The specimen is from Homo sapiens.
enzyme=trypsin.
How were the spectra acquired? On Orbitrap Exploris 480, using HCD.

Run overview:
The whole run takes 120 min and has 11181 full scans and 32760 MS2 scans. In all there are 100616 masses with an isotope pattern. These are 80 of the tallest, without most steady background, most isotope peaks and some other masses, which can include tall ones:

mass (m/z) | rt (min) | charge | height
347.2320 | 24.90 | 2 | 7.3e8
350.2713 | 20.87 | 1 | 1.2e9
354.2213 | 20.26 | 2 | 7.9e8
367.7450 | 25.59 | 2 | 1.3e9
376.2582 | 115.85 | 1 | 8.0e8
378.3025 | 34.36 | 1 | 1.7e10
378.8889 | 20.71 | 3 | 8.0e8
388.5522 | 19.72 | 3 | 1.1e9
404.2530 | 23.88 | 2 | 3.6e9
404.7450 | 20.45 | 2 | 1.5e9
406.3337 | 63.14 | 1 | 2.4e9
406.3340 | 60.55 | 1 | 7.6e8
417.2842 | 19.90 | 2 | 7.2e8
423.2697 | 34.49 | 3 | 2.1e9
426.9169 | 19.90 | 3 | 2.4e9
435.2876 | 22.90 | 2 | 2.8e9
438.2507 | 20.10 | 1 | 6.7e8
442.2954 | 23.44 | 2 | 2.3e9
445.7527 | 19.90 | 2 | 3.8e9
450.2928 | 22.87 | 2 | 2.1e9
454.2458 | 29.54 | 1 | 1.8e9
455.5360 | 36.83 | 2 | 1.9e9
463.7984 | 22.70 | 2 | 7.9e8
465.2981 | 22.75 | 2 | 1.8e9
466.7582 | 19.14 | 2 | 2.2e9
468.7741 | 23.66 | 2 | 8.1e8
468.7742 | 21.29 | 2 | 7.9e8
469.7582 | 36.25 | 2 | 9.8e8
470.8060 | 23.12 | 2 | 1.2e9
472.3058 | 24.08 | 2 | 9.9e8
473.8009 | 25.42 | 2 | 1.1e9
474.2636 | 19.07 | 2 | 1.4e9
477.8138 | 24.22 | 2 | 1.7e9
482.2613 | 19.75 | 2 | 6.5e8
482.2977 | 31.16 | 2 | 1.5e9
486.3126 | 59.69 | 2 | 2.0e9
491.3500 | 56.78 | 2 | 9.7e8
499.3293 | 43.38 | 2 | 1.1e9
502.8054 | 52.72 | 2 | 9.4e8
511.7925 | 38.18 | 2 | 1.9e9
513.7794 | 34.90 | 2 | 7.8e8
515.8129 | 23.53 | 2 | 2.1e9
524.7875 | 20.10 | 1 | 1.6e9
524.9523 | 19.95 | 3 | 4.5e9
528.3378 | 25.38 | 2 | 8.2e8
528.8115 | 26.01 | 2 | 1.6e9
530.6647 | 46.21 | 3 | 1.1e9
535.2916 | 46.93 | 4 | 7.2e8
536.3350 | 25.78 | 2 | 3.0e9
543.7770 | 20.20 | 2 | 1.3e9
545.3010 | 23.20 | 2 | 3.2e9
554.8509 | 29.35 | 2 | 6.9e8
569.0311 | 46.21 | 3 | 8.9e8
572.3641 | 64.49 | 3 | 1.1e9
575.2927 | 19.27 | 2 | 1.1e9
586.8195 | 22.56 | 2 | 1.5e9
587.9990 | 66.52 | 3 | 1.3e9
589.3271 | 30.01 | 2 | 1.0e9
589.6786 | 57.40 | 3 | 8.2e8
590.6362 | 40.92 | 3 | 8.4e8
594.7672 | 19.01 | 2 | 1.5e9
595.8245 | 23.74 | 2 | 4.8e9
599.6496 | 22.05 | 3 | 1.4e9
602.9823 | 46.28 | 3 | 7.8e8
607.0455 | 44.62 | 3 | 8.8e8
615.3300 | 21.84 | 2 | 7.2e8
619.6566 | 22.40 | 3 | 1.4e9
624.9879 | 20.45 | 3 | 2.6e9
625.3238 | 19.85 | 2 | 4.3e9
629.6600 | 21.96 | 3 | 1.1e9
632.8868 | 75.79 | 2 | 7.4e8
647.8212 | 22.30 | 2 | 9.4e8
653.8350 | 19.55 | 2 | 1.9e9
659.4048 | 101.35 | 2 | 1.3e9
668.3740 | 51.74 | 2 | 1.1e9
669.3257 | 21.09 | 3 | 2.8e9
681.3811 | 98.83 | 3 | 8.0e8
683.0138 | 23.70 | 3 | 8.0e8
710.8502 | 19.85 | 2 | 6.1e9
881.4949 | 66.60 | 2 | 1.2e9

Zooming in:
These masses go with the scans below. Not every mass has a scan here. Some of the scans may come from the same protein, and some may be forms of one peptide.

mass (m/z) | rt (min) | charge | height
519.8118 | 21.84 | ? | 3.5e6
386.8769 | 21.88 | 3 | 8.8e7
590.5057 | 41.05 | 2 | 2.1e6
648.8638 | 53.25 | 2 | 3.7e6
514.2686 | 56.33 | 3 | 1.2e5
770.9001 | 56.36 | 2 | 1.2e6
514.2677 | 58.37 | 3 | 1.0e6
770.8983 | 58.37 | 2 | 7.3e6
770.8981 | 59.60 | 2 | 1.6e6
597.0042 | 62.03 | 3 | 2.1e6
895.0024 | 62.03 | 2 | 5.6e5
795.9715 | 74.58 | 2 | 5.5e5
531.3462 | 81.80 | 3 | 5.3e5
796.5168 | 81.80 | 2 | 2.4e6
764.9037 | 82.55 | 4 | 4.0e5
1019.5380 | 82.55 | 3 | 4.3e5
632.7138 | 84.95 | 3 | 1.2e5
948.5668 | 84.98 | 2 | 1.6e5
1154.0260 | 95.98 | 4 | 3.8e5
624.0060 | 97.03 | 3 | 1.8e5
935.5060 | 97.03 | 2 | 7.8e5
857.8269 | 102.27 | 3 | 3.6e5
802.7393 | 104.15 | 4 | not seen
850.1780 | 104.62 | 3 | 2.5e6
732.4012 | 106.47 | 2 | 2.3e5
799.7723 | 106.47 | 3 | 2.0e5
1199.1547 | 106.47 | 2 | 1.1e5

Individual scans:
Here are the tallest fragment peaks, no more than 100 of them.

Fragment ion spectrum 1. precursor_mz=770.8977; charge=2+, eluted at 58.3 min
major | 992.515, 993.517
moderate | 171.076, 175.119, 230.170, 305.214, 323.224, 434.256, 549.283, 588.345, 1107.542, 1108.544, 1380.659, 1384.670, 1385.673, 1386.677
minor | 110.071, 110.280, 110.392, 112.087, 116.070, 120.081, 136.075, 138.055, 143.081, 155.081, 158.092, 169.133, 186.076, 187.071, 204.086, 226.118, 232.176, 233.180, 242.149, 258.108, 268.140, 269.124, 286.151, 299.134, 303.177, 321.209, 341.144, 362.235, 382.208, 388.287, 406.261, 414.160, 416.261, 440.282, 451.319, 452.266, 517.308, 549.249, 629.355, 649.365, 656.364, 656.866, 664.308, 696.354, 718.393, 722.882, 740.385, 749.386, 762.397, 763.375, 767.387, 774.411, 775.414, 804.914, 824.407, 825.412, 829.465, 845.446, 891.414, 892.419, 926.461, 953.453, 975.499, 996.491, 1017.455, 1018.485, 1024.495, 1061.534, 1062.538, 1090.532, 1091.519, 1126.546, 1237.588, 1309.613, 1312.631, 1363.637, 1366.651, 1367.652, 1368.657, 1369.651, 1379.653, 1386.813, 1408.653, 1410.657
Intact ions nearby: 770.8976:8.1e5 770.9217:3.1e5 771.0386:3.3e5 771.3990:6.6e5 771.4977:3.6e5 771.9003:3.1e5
Peak identities: {"175.119": "y1 +R", "303.177": "y2 +Q", "416.261": "y3 +L", "517.308": "y4 +T", "588.345": "y5 +A", "774.411": "y7 +GE", "845.446": "y8 +A", "992.515": "y9 +F", "1107.542": "y10 +N(deam)", "434.256": "b1 +(tmtpro)-E", "549.283": "b2 +N(deam)", "696.354": "b3 +F", "767.387": "b4 +A", "824.407": "b5 +G", "953.453": "b6 +E", "1024.495": "b7 +A", "158.092": "y1-NH3", "286.151": "y2-NH3", "406.261": "a1", "996.491": "a7", "258.108": "internal AGE", "112.087": "R-NH3 immonium", "120.081": "F immonium", "305.214": "intact tag"}
Leading candidate: (tmtpro)-EN(deam)FAGEATLQR
ID confidence: very high, 99%
From: Apolipoprotein B-100 (APOB, P04114)

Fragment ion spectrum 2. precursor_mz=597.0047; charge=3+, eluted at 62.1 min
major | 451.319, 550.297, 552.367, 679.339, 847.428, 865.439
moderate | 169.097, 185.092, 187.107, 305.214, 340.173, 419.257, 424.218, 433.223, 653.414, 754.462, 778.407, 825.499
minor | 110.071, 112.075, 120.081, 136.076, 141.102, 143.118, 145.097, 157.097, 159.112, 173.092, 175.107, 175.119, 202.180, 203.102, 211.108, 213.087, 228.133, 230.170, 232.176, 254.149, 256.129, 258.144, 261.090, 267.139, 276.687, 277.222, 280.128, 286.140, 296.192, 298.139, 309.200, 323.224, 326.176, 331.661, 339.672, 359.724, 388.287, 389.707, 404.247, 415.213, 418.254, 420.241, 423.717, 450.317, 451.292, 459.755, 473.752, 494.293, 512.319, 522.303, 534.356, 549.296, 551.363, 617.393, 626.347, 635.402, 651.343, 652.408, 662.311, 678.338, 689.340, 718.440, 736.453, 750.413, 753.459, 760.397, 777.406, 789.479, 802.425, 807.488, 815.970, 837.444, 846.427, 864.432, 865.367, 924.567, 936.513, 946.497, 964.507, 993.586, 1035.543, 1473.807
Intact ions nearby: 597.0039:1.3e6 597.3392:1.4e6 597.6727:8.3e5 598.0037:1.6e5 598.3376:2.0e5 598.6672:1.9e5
Peak identities: {"451.319": "y1 +K(tmtpro)", "552.367": "y2 +T", "276.687": "y2^2", "653.414": "y3 +T", "754.462": "y4 +T", "825.499": "y5 +A", "924.567": "y6 +V", "419.257": "b1 +(tmtpro)-N", "550.297": "b2 +M", "679.339": "b3 +E", "778.407": "b4 +V", "865.439": "b5 +S", "964.507": "b6 +V", "1035.543": "b7 +A", "534.356": "y2-H2O", "635.402": "y3-H2O", "736.453": "y4-H2O", "807.488": "y5-H2O", "404.247": "y5-H2O^2", "993.586": "y7-H2O", "662.311": "b3-NH3", "760.397": "b4-H2O", "847.428": "b5-H2O", "946.497": "b6-H2O", "522.303": "a2", "651.343": "a3", "750.413": "a4", "837.444": "a5", "936.513": "a6", "145.097": "internal AT-CO", "159.112": "internal VS-CO", "169.097": "internal VS-H2O", "173.092": "internal AT", "175.107": "internal TT-CO", "185.092": "internal TT-H2O", "187.107": "internal VS", "203.102": "internal TT", "258.144": "internal SVA", "261.090": "internal ME", "305.214": "intact tag"}
Leading candidate: (tmtpro)-NMEVSVATTTK(tmtpro)
ID confidence: very high, 99%
From: Apolipoprotein B-100 (APOB, P04114)

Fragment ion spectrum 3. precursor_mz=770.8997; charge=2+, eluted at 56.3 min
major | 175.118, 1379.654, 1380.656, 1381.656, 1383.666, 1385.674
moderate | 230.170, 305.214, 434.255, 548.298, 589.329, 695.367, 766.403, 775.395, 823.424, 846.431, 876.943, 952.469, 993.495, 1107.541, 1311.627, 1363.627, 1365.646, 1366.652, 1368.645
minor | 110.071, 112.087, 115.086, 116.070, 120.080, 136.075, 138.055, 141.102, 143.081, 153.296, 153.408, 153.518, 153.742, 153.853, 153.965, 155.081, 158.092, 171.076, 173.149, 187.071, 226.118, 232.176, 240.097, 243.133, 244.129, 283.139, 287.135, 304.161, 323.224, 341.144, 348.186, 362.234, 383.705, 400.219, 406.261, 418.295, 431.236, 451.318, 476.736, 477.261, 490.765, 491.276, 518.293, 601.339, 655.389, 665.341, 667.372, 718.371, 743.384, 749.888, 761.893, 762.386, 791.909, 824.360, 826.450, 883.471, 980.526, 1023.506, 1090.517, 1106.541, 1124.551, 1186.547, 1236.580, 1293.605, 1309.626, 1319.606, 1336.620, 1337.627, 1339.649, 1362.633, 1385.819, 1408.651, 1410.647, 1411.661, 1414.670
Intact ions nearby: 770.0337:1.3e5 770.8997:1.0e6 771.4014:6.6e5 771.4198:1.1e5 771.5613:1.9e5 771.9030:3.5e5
The same precursor as scan 1, but 2 min earlier. A modification may sit on another residue here, which would move the fragments between the two sites. Recurring here: scan 1's b1, y1 and y10.
Peak identities: {"175.118": "y1 +R", "304.161": "y2 +Q(deam)", "518.293": "y4 +TL", "589.329": "y5 +A", "718.371": "y6 +E", "775.395": "y7 +G", "846.431": "y8 +A", "993.495": "y9 +F", "1107.541": "y10 +N", "434.255": "b1 +(tmtpro)-E", "548.298": "b2 +N", "695.367": "b3 +F", "766.403": "b4 +A", "823.424": "b5 +G", "952.469": "b6 +E", "1023.506": "b7 +A", "1124.551": "b8 +T", "158.092": "y1-NH3", "287.135": "y2-NH3", "400.219": "y3-NH3", "1090.517": "y10-NH3", "1106.541": "b8-H2O", "406.261": "a1", "667.372": "a3", "761.893": "prec-H2O^2", "762.386": "prec-NH3^2", "112.087": "R-NH3 immonium", "120.080": "F immonium", "305.214": "intact tag"}
Leading candidate: (tmtpro)-ENFAGEATLQ(deam)R
ID confidence: very high, 99%
From: Apolipoprotein B-100 (APOB, P04114)

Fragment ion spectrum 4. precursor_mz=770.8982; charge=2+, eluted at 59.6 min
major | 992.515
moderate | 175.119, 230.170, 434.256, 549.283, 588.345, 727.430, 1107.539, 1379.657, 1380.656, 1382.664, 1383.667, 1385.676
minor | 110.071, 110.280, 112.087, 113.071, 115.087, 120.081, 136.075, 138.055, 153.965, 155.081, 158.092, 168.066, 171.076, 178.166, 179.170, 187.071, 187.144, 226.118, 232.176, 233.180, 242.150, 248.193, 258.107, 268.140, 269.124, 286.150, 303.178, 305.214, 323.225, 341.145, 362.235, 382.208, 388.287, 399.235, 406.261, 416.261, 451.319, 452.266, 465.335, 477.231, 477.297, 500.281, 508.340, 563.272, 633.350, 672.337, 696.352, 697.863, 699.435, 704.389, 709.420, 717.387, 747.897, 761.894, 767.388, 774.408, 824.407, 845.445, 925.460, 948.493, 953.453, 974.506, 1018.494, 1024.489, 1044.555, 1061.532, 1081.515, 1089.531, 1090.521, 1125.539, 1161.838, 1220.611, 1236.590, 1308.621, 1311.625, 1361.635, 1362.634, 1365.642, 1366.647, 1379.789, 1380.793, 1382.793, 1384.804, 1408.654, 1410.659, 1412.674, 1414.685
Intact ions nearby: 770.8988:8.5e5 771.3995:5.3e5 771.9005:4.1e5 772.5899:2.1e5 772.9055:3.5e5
Same precursor as scan 1. Shared peaks include that scan's y1, y2, y3, y5, y7, y8, y9 and y10.
Peak identities: {"175.119": "y1 +R", "303.178": "y2 +Q", "416.261": "y3 +L", "588.345": "y5 +AT", "717.387": "y6 +E", "774.408": "y7 +G", "845.445": "y8 +A", "992.515": "y9 +F", "1107.539": "y10 +N(deam)", "434.256": "b1 +(tmtpro)-E", "549.283": "b2 +N(deam)", "696.352": "b3 +F", "767.388": "b4 +A", "824.407": "b5 +G", "953.453": "b6 +E", "1024.489": "b7 +A", "1125.539": "b8 +T", "158.092": "y1-NH3", "286.150": "y2-NH3", "399.235": "y3-NH3", "500.281": "y4-NH3", "974.506": "y9-H2O", "1089.531": "y10-H2O", "1090.521": "y10-NH3", "1220.611": "b9-H2O", "406.261": "a1", "925.460": "a6", "761.894": "prec-H2O^2", "187.071": "internal GE", "242.150": "internal LQ", "258.107": "internal AGE", "112.087": "R-NH3 immonium", "120.081": "F immonium", "305.214": "intact tag"}
Leading candidate: (tmtpro)-EN(deam)FAGEATLQR
ID confidence: very high, 99%
From: Apolipoprotein B-100 (APOB, P04114)

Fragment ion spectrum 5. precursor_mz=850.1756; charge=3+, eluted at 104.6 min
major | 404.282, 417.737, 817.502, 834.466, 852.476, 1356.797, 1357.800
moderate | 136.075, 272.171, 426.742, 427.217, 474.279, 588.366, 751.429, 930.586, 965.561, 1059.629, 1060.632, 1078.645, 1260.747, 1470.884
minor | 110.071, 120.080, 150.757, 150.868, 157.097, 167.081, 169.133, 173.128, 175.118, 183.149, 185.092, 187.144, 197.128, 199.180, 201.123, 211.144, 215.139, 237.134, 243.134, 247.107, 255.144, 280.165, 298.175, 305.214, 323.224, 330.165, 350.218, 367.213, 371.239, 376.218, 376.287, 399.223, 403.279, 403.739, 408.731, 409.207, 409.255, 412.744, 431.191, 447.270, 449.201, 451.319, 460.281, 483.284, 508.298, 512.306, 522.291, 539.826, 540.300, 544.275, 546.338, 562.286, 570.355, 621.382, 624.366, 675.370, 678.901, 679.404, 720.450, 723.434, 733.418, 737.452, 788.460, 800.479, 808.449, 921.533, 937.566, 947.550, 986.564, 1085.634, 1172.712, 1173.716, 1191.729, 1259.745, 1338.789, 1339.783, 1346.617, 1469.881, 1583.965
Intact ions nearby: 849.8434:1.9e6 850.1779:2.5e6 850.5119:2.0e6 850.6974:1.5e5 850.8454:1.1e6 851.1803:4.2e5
Peak identities: {"175.118": "y1 +R", "272.171": "y2 +P", "371.239": "y3 +V", "508.298": "y4 +H", "621.382": "y5 +L", "720.450": "y6 +V", "817.502": "y7 +P", "409.255": "y7^2", "930.586": "y8 +L", "1059.629": "y9 +E", "1172.712": "y10 +L", "1259.745": "y11 +S", "1356.797": "y12 +P", "678.901": "y12^2", "1469.881": "y13 +L", "404.282": "b1 +(tmtpro)-V", "588.366": "b3 +PS", "751.429": "b4 +Y", "852.476": "b5 +T", "965.561": "b6 +L", "1078.645": "b7 +I", "1191.729": "b8 +L", "255.144": "y2-NH3", "800.479": "y7-NH3", "1338.789": "y12-H2O", "570.355": "b3-H2O", "733.418": "b4-H2O", "834.466": "b5-H2O", "947.550": "b6-H2O", "1060.632": "b7-H2O", "1173.716": "b8-H2O", "1357.800": "b10-H2O", "1470.884": "b11-H2O", "376.287": "a1", "723.434": "a4", "937.566": "a6", "157.097": "internal PS-CO", "167.081": "internal PS-H2O", "169.133": "internal PV-CO", "173.128": "internal SL-CO", "183.149": "internal LP-CO", "185.092": "internal PS", "187.144": "internal TL-CO", "197.128": "internal PV", "201.123": "internal SL", "211.144": "internal LP", "215.139": "internal TL", "237.134": "internal HV", "243.134": "internal LE", "280.165": "internal LPS-H2O", "298.175": "internal LPS", "330.165": "internal SLE", "350.218": "internal VLH", "427.217": "internal PSLE", "447.270": "internal PVLH", "449.201": "internal PSYT", "540.300": "internal PSLEL", "546.338": "internal PVLHV", "562.286": "internal PSYTL", "675.370": "internal PSYTLI", "110.071": "H immonium", "136.075": "Y immonium", "305.214": "intact tag", "679.404": "y12^2 M+1", "1260.747": "y11 M+1", "1339.783": "y12-H2O M+1"}
Leading candidate: (tmtpro)-VPSYTLILPSLELPVLHVPR via the M+1 peak
ID confidence: very high, 99%
From: Apolipoprotein B-100 (APOB, P04114)

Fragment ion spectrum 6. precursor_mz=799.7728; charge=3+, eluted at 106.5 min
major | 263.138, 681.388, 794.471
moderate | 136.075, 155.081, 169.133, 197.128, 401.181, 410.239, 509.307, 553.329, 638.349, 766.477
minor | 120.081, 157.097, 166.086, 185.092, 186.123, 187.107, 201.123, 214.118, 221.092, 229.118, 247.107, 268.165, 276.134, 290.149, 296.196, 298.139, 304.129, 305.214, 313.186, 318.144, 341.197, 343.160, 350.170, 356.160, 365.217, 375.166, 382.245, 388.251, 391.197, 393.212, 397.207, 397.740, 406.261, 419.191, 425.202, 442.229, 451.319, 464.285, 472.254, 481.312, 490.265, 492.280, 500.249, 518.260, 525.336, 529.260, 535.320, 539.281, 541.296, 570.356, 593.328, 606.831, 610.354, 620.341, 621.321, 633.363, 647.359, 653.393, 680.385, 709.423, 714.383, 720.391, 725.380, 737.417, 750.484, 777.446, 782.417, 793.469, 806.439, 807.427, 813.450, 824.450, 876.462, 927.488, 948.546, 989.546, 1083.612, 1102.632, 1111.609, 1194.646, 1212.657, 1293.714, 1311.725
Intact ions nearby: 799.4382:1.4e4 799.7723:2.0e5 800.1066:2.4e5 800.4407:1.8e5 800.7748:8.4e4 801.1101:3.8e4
Peak identities: {"166.086": "y1 +F", "263.138": "y2 +P", "350.170": "y3 +S", "406.261": "b1 +(tmtpro)-T", "553.329": "b2 +F", "681.388": "b3 +Q", "794.471": "b4 +I", "948.546": "b6 +PG", "1111.609": "b7 +Y", "1212.657": "b8 +T", "1311.725": "b9 +V", "535.320": "b2-H2O", "777.446": "b4-NH3", "1194.646": "b8-H2O", "1293.714": "b9-H2O", "525.336": "a2", "653.393": "a3", "766.477": "a4", "1083.612": "a7", "155.081": "internal PG", "157.097": "internal SP-CO", "169.133": "internal VP-CO", "185.092": "internal SP", "186.123": "internal VN-CO", "187.107": "internal VS", "197.128": "internal VP", "201.123": "internal TV", "214.118": "internal VN", "221.092": "internal GY", "229.118": "internal VE", "268.165": "internal IPG", "276.134": "internal FQ", "296.196": "internal VPV", "313.186": "internal VVN", "318.144": "internal PGY", "343.160": "internal NVE", "410.239": "internal PVVN", "419.191": "internal PGYT", "442.229": "internal VNVE", "509.307": "internal PVVNV", "518.260": "internal PGYTV", "638.349": "internal PVVNVE", "120.081": "F immonium", "136.075": "Y immonium", "305.214": "intact tag"}
Leading candidate: (tmtpro)-TFQIPGYTVPVVNVEVSPF
ID confidence: very high, 99%
From: Apolipoprotein B-100 (APOB, P04114)

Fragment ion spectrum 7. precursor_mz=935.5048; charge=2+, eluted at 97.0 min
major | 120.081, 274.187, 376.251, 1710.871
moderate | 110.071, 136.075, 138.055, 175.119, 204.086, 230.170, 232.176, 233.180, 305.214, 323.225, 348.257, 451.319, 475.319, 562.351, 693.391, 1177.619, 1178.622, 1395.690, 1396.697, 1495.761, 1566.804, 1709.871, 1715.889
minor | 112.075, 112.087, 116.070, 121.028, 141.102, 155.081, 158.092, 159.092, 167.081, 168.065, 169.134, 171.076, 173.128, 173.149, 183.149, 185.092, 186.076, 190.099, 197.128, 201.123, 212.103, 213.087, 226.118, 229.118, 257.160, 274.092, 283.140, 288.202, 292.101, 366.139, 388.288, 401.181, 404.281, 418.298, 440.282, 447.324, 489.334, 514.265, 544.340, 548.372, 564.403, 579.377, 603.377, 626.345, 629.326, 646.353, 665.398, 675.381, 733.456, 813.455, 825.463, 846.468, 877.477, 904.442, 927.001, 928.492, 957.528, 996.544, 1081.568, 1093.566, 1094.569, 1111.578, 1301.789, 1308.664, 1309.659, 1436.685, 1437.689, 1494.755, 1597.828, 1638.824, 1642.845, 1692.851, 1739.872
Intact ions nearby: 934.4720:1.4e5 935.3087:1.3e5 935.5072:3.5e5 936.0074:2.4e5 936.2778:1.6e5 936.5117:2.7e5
Peak identities: {"175.119": "y1 +R", "274.187": "y2 +V", "646.353": "y6", "846.468": "y8 +SI", "1177.619": "y11 +PSF", "1308.664": "y12 +M", "1395.690": "y13 +S", "1494.755": "y14 +V", "376.251": "b1 +(tmtpro)-A", "475.319": "b2 +V", "562.351": "b3 +S", "693.391": "b4 +M", "877.477": "b6 +PS", "1111.578": "b8 +FS", "158.092": "y1-NH3", "257.160": "y2-NH3", "629.326": "y6-NH3", "544.340": "b3-H2O", "675.381": "b4-H2O", "1093.566": "b8-H2O", "348.257": "a1", "447.324": "a2", "665.398": "a4", "927.001": "prec-NH3^2", "112.087": "R-NH3 immonium", "120.081": "F immonium", "305.214": "intact tag", "1094.569": "b8-H2O M+1", "1495.761": "y14 M+1"}
Leading candidate: (tmtpro)-AVSMPSFSILGSDVR
ID confidence: very high, 99%
From: Apolipoprotein B-100 (APOB, P04114)

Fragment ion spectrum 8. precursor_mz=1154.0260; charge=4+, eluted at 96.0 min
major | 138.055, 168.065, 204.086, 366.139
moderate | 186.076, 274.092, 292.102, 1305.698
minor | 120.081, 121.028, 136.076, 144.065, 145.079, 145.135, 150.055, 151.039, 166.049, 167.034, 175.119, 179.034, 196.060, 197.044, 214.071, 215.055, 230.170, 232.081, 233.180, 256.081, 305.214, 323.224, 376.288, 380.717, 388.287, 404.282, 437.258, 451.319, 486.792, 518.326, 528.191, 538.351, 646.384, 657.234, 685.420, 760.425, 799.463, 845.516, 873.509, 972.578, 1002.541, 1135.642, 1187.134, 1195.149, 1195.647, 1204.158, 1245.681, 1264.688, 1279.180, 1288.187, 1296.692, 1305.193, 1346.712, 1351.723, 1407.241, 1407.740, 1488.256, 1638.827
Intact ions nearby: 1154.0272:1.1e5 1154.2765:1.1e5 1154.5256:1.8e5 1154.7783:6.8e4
Peak identities: {"451.319": "y1 +K(tmtpro)", "538.351": "y2 +S", "685.420": "y3 +F", "799.463": "y4 +N", "404.282": "b1 +(tmtpro)-V", "518.326": "b2 +N", "646.384": "b3 +Q", "760.425": "b4 +N", "873.509": "b5 +L", "972.578": "b6 +V", "1135.642": "b7 +Y", "1264.688": "b8 +E", "1351.723": "b9 +S", "376.288": "a1", "845.516": "a5", "138.055": "HexNAc fragment oxonium", "144.065": "HexNAc fragment oxonium", "168.065": "HexNAc-2H2O oxonium", "186.076": "HexNAc-H2O oxonium", "204.086": "HexNAc oxonium", "274.092": "NeuAc-H2O oxonium", "292.102": "NeuAc oxonium", "366.139": "HexHexNAc oxonium", "528.191": "Hex2HexNAc oxonium", "657.234": "HexHexNAcNeuAc oxonium", "1204.158": "Y0^2", "1305.698": "Y1^2", "1407.241": "Y2^2", "1488.256": "Y3^2", "120.081": "F immonium", "136.076": "Y immonium", "305.214": "intact tag", "1407.740": "Y2^2 M+1"}
Leading candidate: (tmtpro)-VNQNLVYESGSLN(HexNAc4Hex5NeuAc2)FSK(tmtpro) via the M+1 peak
ID confidence: high, 90%
From: Apolipoprotein B-100 (APOB, P04114)

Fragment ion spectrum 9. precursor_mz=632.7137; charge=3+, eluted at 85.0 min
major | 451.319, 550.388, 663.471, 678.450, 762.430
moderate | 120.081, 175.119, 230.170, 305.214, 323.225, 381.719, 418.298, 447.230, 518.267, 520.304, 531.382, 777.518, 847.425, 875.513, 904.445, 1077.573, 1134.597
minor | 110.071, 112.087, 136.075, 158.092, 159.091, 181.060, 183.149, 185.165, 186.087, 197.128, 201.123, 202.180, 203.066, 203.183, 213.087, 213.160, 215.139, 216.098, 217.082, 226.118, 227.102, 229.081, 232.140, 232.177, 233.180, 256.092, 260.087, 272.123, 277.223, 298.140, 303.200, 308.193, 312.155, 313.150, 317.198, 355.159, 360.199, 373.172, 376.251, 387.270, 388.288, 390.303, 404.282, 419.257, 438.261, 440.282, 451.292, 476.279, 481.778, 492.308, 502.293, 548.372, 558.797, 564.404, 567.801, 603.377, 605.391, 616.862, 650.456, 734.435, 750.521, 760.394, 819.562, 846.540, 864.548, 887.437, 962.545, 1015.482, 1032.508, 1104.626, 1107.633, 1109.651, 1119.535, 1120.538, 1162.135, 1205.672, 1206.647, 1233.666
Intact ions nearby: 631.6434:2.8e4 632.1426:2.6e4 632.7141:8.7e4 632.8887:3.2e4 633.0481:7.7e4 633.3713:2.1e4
Peak identities: {"451.319": "y1 +K(tmtpro)", "550.388": "y2 +V", "663.471": "y3 +I", "819.562": "y5 +GV", "419.257": "b1 +(tmtpro)-N", "520.304": "b2 +T", "762.430": "b4 +LE", "875.513": "b5 +L", "962.545": "b6 +S", "1077.573": "b7 +N(deam)", "1134.597": "b8 +G", "1233.666": "b9 +V", "502.293": "b2-H2O", "492.308": "a2", "605.391": "a3", "734.435": "a4", "1205.672": "a9", "185.165": "internal VI-CO", "197.128": "internal TL-H2O", "201.123": "internal LS", "203.066": "internal SN(deam)", "213.160": "internal VI", "215.139": "internal TL", "260.087": "internal SN(deam)G", "272.123": "internal N(deam)GV", "373.172": "internal LSN(deam)G", "305.214": "intact tag"}
Leading candidate: (tmtpro)-NTLELSN(deam)GVIVK(tmtpro)
ID confidence: very high, 99%
From: Apolipoprotein B-100 (APOB, P04114)

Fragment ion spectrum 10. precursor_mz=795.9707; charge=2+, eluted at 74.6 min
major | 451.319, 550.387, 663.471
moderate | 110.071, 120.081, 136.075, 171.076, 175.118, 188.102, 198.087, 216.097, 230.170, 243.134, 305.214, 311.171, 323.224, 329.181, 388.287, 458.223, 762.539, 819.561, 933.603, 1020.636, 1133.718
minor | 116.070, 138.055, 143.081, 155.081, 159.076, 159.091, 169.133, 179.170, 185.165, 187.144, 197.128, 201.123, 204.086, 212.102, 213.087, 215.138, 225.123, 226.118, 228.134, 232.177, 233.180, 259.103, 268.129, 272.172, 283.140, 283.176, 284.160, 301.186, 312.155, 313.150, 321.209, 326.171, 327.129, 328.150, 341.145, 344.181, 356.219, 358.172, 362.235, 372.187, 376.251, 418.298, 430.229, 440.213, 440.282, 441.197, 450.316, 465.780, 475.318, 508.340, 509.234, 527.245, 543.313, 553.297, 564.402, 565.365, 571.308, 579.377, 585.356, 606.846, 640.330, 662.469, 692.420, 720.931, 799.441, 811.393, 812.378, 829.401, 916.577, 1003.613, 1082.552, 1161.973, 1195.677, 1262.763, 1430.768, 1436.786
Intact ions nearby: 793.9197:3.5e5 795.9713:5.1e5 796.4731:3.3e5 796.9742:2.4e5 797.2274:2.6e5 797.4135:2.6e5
Compared with scan 9, the neutral mass is about 305.19 Da lighter. Recurring here: scan 9's y1, y2, y3 and y5. Moved by the same mass: scan 9's b8 to 829.401.
Peak identities: {"451.319": "y1 +K(tmtpro)", "550.387": "y2 +V", "663.471": "y3 +I", "762.539": "y4 +V", "819.561": "y5 +G", "933.603": "y6 +N", "1020.636": "y7 +S", "1133.718": "y8 +L", "1262.763": "y9 +E", "216.097": "b2 +NT", "329.181": "b3 +L", "458.223": "b4 +E", "571.308": "b5 +L", "829.401": "b8 +SNG", "916.577": "y6-NH3", "1003.613": "y7-NH3", "198.087": "b2-H2O", "311.171": "b3-H2O", "312.155": "b3-NH3", "440.213": "b4-H2O", "441.197": "b4-NH3", "553.297": "b5-H2O", "640.330": "b6-H2O", "811.393": "b8-H2O", "812.378": "b8-NH3", "188.102": "a2", "301.186": "a3", "430.229": "a4", "543.313": "a5", "187.144": "internal TL-CO", "197.128": "internal TL-H2O", "201.123": "internal LS", "215.138": "internal TL", "225.123": "internal LE-H2O", "243.134": "internal LE", "259.103": "internal SNG", "326.171": "internal TLE-H2O", "344.181": "internal TLE", "356.219": "internal LEL", "358.172": "internal SNGV", "372.187": "internal LSNG", "305.214": "intact tag"}
Leading candidate: NTLELSNGVIVK(tmtpro)
ID confidence: very high, 99%
From: Apolipoprotein B-100 (APOB, P04114)

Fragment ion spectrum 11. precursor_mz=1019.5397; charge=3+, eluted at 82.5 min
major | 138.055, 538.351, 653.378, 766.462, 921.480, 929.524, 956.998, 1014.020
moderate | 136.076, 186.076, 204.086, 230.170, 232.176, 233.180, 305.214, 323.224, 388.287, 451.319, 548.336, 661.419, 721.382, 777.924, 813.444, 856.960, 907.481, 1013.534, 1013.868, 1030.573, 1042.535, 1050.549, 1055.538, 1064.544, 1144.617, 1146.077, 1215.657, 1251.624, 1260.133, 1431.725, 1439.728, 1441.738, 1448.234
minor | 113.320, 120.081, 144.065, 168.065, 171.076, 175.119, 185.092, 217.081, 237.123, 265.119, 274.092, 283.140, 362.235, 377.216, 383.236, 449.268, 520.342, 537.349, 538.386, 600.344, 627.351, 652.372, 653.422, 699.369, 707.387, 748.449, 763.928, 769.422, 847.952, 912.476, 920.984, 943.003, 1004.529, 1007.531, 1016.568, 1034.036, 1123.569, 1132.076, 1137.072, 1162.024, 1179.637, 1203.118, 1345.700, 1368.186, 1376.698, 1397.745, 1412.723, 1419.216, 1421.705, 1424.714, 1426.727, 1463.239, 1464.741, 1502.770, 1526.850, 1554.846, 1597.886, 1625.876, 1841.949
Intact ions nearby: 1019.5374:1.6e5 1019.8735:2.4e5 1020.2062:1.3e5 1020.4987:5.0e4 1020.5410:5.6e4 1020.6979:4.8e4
Peak identities: {"451.319": "y1 +K(tmtpro)", "538.351": "y2 +S", "653.378": "y3 +N(deam)", "766.462": "y4 +L", "929.524": "y5 +Y", "1030.573": "y6 +T", "1144.617": "y7 +N", "1215.657": "y8 +A", "1431.725": "y10 +SE", "1502.770": "y11 +A", "362.235": "b1 +(tmtpro)-G", "449.268": "b2 +S", "548.336": "b3 +V", "661.419": "b4 +L", "748.449": "b5 +S", "721.382": "b11^2", "1554.846": "b12 +I", "777.924": "b12^2", "1625.876": "b13 +A", "813.444": "b13^2", "856.960": "b14^2 +S", "1841.949": "b15 +E", "921.480": "b15^2", "956.998": "b16^2 +A", "1014.020": "b17^2 +N", "1064.544": "b18^2 +T", "1146.077": "b19^2 +Y", "1260.133": "b21^2 +LN(deam)", "1016.568": "b7-NH3", "1179.637": "b8-NH3", "847.952": "b14-H2O^2", "912.476": "b15-H2O^2", "1055.538": "b18-H2O^2", "1137.072": "b19-H2O^2", "1251.624": "b21-NH3^2", "520.342": "a3", "1526.850": "a12", "1597.886": "a13", "1013.534": "prec-H2O^3", "1013.868": "prec-NH3^3", "217.081": "internal SE", "237.123": "internal TY-CO", "265.119": "internal TY", "136.076": "Y immonium", "305.214": "intact tag"}
Leading candidate: (tmtpro)-GSVLSREYSGTIASEANTYLN(deam)SK(tmtpro)
ID confidence: very high, 99%
From: Apolipoprotein B-100 (APOB, P04114)

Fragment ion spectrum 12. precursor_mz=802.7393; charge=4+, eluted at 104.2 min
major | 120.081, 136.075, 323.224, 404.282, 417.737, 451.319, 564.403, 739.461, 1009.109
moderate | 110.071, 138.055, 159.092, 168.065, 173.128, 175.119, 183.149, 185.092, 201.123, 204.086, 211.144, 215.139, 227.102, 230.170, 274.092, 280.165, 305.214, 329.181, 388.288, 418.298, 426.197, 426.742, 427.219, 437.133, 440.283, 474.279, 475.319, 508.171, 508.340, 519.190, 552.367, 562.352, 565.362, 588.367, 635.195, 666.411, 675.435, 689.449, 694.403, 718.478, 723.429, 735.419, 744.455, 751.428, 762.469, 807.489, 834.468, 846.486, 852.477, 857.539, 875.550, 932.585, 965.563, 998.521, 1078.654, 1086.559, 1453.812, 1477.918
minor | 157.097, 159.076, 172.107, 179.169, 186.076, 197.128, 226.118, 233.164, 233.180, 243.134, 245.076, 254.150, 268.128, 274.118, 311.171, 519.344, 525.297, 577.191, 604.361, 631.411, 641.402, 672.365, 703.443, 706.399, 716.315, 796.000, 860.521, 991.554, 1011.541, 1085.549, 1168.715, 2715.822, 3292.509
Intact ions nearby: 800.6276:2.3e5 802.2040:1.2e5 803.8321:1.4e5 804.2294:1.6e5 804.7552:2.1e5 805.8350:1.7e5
Peak identities: {"451.319": "y1 +K(tmtpro)", "564.403": "y2 +L", "932.585": "y5 +PRN(deam)", "1168.715": "y7 +HV", "641.402": "y8^2 +L", "1477.918": "y10 +PV", "739.461": "y10^2", "796.000": "y11^2 +L", "860.521": "y12^2 +E", "1009.109": "y15^2 +PSL", "404.282": "b1 +(tmtpro)-V", "588.367": "b3 +PS", "751.428": "b4 +Y", "852.477": "b5 +T", "965.563": "b6 +L", "1078.654": "b7 +I", "834.468": "b5-H2O", "427.219": "internal PSLE", "110.071": "H immonium", "136.075": "Y immonium", "305.214": "intact tag"}
Leading candidate: (tmtpro)-VPSYTLILPSLELPVLHVPRN(deam)LK(tmtpro)
ID confidence: very high, 98%
From: Apolipoprotein B-100 (APOB, P04114)

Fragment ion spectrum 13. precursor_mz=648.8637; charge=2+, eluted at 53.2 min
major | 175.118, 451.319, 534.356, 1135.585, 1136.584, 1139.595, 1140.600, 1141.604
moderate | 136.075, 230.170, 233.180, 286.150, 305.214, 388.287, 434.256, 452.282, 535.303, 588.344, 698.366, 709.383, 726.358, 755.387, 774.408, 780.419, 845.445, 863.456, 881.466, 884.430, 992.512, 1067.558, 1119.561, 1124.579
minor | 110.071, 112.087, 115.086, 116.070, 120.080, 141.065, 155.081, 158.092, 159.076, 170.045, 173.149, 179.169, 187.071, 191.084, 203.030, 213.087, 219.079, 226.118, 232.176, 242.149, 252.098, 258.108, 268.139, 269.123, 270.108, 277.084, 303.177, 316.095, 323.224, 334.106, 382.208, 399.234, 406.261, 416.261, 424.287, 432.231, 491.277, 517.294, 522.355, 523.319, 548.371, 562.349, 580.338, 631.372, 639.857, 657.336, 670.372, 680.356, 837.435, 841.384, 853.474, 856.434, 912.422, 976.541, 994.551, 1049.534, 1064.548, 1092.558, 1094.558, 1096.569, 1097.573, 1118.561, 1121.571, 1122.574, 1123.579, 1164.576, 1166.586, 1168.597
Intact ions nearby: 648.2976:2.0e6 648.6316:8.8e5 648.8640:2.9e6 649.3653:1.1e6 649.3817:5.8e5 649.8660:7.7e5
Compared with scan 1, this peptide measures about 244.07 Da lighter. Shared peaks include that scan's y1, y2, y3, y5, y7 and y8. Shifted by that mass: that scan's b3 to 452.282 (b1 here), b4 to 523.319 (b2 here), b5 to 580.338 (b3 here), b6 to 709.383 (b4 here), b7 to 780.419 (b5 here).
Peak identities: {"175.118": "y1 +R", "303.177": "y2 +Q", "416.261": "y3 +L", "588.344": "y5 +AT", "774.408": "y7 +GE", "845.445": "y8 +A", "452.282": "b1 +(tmtpro)-F", "523.319": "b2 +A", "580.338": "b3 +G", "709.383": "b4 +E", "780.419": "b5 +A", "881.466": "b6 +T", "994.551": "b7 +L", "158.092": "y1-NH3", "286.150": "y2-NH3", "399.234": "y3-NH3", "863.456": "b6-H2O", "976.541": "b7-H2O", "424.287": "a1", "853.474": "a6", "639.857": "prec-H2O^2", "258.108": "internal AGE", "112.087": "R-NH3 immonium", "120.080": "F immonium", "305.214": "intact tag"}
Leading candidate: (tmtpro)-FAGEATLQR
ID confidence: very high, 99%
From: Apolipoprotein B-100 (APOB, P04114)

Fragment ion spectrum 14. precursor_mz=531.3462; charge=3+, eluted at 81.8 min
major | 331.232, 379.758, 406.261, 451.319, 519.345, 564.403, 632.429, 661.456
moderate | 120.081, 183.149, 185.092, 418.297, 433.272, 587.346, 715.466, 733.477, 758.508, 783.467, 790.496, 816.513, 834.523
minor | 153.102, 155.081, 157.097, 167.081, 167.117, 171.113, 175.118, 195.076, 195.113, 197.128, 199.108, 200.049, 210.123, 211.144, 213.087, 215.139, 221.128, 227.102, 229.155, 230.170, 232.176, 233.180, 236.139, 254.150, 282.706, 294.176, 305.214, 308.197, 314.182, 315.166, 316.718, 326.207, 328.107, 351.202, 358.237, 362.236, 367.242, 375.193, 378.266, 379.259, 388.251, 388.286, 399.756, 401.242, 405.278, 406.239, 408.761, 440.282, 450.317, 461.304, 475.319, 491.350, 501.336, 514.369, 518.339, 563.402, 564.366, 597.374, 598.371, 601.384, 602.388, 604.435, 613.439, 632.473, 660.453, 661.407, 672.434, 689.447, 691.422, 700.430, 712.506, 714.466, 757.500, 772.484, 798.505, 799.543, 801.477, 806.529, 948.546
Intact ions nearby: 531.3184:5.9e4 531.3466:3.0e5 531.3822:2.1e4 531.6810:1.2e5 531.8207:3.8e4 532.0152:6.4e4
Peak identities: {"451.319": "y1 +K(tmtpro)", "564.403": "y2 +L", "282.706": "y2^2", "661.456": "y3 +P", "331.232": "y3^2", "758.508": "y4 +P", "379.758": "y4^2", "406.261": "b1 +(tmtpro)-T", "519.345": "b2 +I", "632.429": "b3 +I", "733.477": "b4 +T", "834.523": "b5 +T", "501.336": "b2-H2O", "715.466": "b4-H2O", "816.513": "b5-H2O", "378.266": "a1", "491.350": "a2", "604.435": "a3", "806.529": "a5", "167.117": "internal PP-CO", "171.113": "internal TP-CO", "183.149": "internal PL-CO", "195.113": "internal PP", "197.128": "internal IT-H2O", "199.108": "internal TP", "211.144": "internal PL", "215.139": "internal IT", "308.197": "internal PPL", "305.214": "intact tag"}
Leading candidate: (tmtpro)-TIITTPPLK(tmtpro)
ID confidence: very high, 99%
From: Apolipoprotein B-100 (APOB, P04114)

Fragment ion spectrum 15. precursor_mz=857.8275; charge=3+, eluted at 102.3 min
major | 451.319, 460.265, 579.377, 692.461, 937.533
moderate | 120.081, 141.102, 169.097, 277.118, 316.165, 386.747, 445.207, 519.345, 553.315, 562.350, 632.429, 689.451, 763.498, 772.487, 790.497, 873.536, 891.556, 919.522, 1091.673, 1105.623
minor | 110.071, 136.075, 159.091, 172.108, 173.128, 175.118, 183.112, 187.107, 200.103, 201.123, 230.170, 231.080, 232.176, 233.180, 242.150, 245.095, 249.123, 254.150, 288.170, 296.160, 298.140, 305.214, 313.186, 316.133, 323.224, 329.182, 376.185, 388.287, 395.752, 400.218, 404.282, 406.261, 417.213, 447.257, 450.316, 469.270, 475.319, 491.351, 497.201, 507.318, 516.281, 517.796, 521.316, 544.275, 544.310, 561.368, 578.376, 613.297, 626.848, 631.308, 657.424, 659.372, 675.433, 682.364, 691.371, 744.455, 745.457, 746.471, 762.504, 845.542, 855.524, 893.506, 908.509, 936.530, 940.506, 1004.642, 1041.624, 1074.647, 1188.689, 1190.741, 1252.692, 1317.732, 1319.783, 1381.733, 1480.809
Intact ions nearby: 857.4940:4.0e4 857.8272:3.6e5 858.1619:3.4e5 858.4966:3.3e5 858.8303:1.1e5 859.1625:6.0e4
Peak identities: {"451.319": "y1 +K(tmtpro)", "579.377": "y2 +Q", "692.461": "y3 +L", "763.498": "y4 +A", "891.556": "y5 +Q", "1004.642": "y6 +L", "1091.673": "y7 +S", "1190.741": "y8 +V", "1319.783": "y9 +E", "406.261": "b1 +(tmtpro)-T", "519.345": "b2 +I", "632.429": "b3 +L", "689.451": "b4 +G", "790.497": "b5 +T", "937.533": "b6 +M(ox)", "1105.623": "b8 +PA", "1252.692": "b9 +F", "1381.733": "b10 +E", "1480.809": "b11 +V", "561.368": "y2-H2O", "562.350": "y2-NH3", "675.433": "y3-NH3", "746.471": "y4-NH3", "1074.647": "y7-NH3", "772.487": "b5-H2O", "873.536": "b6-CH4SO", "919.522": "b6-H2O", "1041.624": "b8-CH4SO", "1188.689": "b9-CH4SO", "1317.732": "b10-CH4SO", "491.351": "a2", "762.504": "a5", "141.102": "internal PA-CO", "169.097": "internal PA", "172.108": "internal QA-CO", "173.128": "internal SL-CO", "183.112": "internal SL-H2O", "187.107": "internal VS", "200.103": "internal QA", "201.123": "internal SL", "242.150": "internal LQ", "245.095": "internal M(ox)P", "249.123": "internal FE-CO", "277.118": "internal FE", "313.186": "internal LQA", "316.133": "internal M(ox)PA", "316.165": "internal PAF", "329.182": "internal SLQ", "376.185": "internal FEV", "400.218": "internal SLQA", "445.207": "internal PAFE", "544.275": "internal PAFEV", "631.308": "internal PAFEVS", "120.081": "F immonium", "305.214": "intact tag"}
Leading candidate: (tmtpro)-TILGTM(ox)PAFEVSLQALQK(tmtpro)
ID confidence: very high, 99%
From: Apolipoprotein B-100 (APOB, P04114)

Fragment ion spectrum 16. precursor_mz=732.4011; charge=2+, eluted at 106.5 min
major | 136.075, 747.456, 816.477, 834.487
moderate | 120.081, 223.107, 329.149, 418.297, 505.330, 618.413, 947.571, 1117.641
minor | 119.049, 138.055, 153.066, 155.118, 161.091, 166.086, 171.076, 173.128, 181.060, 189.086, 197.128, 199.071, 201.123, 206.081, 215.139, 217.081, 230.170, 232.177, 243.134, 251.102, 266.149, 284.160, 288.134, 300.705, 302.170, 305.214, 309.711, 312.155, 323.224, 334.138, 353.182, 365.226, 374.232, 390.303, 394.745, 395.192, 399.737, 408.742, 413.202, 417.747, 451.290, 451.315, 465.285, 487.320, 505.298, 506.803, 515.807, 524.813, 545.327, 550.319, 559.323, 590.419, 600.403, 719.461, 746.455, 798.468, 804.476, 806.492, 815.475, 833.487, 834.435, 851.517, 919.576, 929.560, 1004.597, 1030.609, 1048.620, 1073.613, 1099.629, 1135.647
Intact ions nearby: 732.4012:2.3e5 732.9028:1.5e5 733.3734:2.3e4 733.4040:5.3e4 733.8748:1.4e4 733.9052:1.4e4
Peak identities: {"166.086": "y1 +F", "329.149": "y2 +Y", "418.297": "b1 +(tmtpro)-L", "505.330": "b2 +S", "618.413": "b3 +L", "747.456": "b4 +E", "834.487": "b5 +S", "947.571": "b6 +L", "1048.620": "b7 +T", "1135.647": "b8 +S", "487.320": "b2-H2O", "600.403": "b3-H2O", "816.477": "b5-H2O", "929.560": "b6-H2O", "1030.609": "b7-H2O", "1117.641": "b8-H2O", "390.303": "a1", "590.419": "a3", "719.461": "a4", "806.492": "a5", "919.576": "a6", "161.091": "internal TS-CO", "171.076": "internal TS-H2O", "173.128": "internal SL-CO", "189.086": "internal TS", "197.128": "internal LT-H2O", "199.071": "internal ES-H2O", "201.123": "internal SL", "215.139": "internal LT", "217.081": "internal ES", "223.107": "internal SY-CO", "243.134": "internal LE", "251.102": "internal SY", "284.160": "internal SLT-H2O", "302.170": "internal SLT", "120.081": "F immonium", "136.075": "Y immonium", "305.214": "intact tag"}
Leading candidate: (tmtpro)-LSLESLTSYF
ID confidence: very high, 99%
From: Apolipoprotein B-100 (APOB, P04114)

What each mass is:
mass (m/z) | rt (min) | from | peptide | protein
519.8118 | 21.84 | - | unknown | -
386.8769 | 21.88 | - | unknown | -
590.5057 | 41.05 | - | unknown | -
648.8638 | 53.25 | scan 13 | (tmtpro)-FAGEATLQR | APOB
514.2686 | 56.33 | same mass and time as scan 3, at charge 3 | (tmtpro)-ENFAGEATLQ(deam)R | APOB
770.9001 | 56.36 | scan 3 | (tmtpro)-ENFAGEATLQ(deam)R | APOB
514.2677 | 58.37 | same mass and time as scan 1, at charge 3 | (tmtpro)-EN(deam)FAGEATLQR | APOB
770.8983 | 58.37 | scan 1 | (tmtpro)-EN(deam)FAGEATLQR | APOB
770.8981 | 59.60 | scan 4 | (tmtpro)-EN(deam)FAGEATLQR | APOB
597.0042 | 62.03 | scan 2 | (tmtpro)-NMEVSVATTTK(tmtpro) | APOB
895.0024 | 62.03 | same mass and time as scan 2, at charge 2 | (tmtpro)-NMEVSVATTTK(tmtpro) | APOB
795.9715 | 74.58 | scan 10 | NTLELSNGVIVK(tmtpro) | APOB
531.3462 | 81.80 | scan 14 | (tmtpro)-TIITTPPLK(tmtpro) | APOB
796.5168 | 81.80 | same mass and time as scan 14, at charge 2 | (tmtpro)-TIITTPPLK(tmtpro) | APOB
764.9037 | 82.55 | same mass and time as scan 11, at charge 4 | (tmtpro)-GSVLSREYSGTIASEANTYLN(deam)SK(tmtpro) | APOB
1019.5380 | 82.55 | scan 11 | (tmtpro)-GSVLSREYSGTIASEANTYLN(deam)SK(tmtpro) | APOB
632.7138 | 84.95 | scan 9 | (tmtpro)-NTLELSN(deam)GVIVK(tmtpro) | APOB
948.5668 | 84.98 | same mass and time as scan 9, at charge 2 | (tmtpro)-NTLELSN(deam)GVIVK(tmtpro) | APOB
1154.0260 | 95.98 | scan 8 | (tmtpro)-VNQNLVYESGSLN(HexNAc4Hex5NeuAc2)FSK(tmtpro) via the M+1 peak | APOB
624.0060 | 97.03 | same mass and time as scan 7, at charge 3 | (tmtpro)-AVSMPSFSILGSDVR | APOB
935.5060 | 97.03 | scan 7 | (tmtpro)-AVSMPSFSILGSDVR | APOB
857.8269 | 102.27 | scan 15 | (tmtpro)-TILGTM(ox)PAFEVSLQALQK(tmtpro) | APOB
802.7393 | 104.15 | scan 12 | (tmtpro)-VPSYTLILPSLELPVLHVPRN(deam)LK(tmtpro) | APOB
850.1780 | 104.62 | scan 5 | (tmtpro)-VPSYTLILPSLELPVLHVPR via the M+1 peak | APOB
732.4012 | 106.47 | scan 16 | (tmtpro)-LSLESLTSYF | APOB
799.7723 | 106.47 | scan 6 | (tmtpro)-TFQIPGYTVPVVNVEVSPF | APOB
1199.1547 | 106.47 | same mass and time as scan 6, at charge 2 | (tmtpro)-TFQIPGYTVPVVNVEVSPF | APOB

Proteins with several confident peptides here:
- Scans 1, 2, 3, 4, 5, 6, 7, 8, 9, 10, 11, 12, 13, 14, 15 and 16: 13 peptides of Apolipoprotein B-100 (APOB, P04114). These scans cover residues 2592-2609, 2865-2876, 2970-2985, 3140-3148, 3245-3263, 3277-3314, 3420-3430, 3481-3490, 3502-3524 and 3548-3558 of its 4563 residues.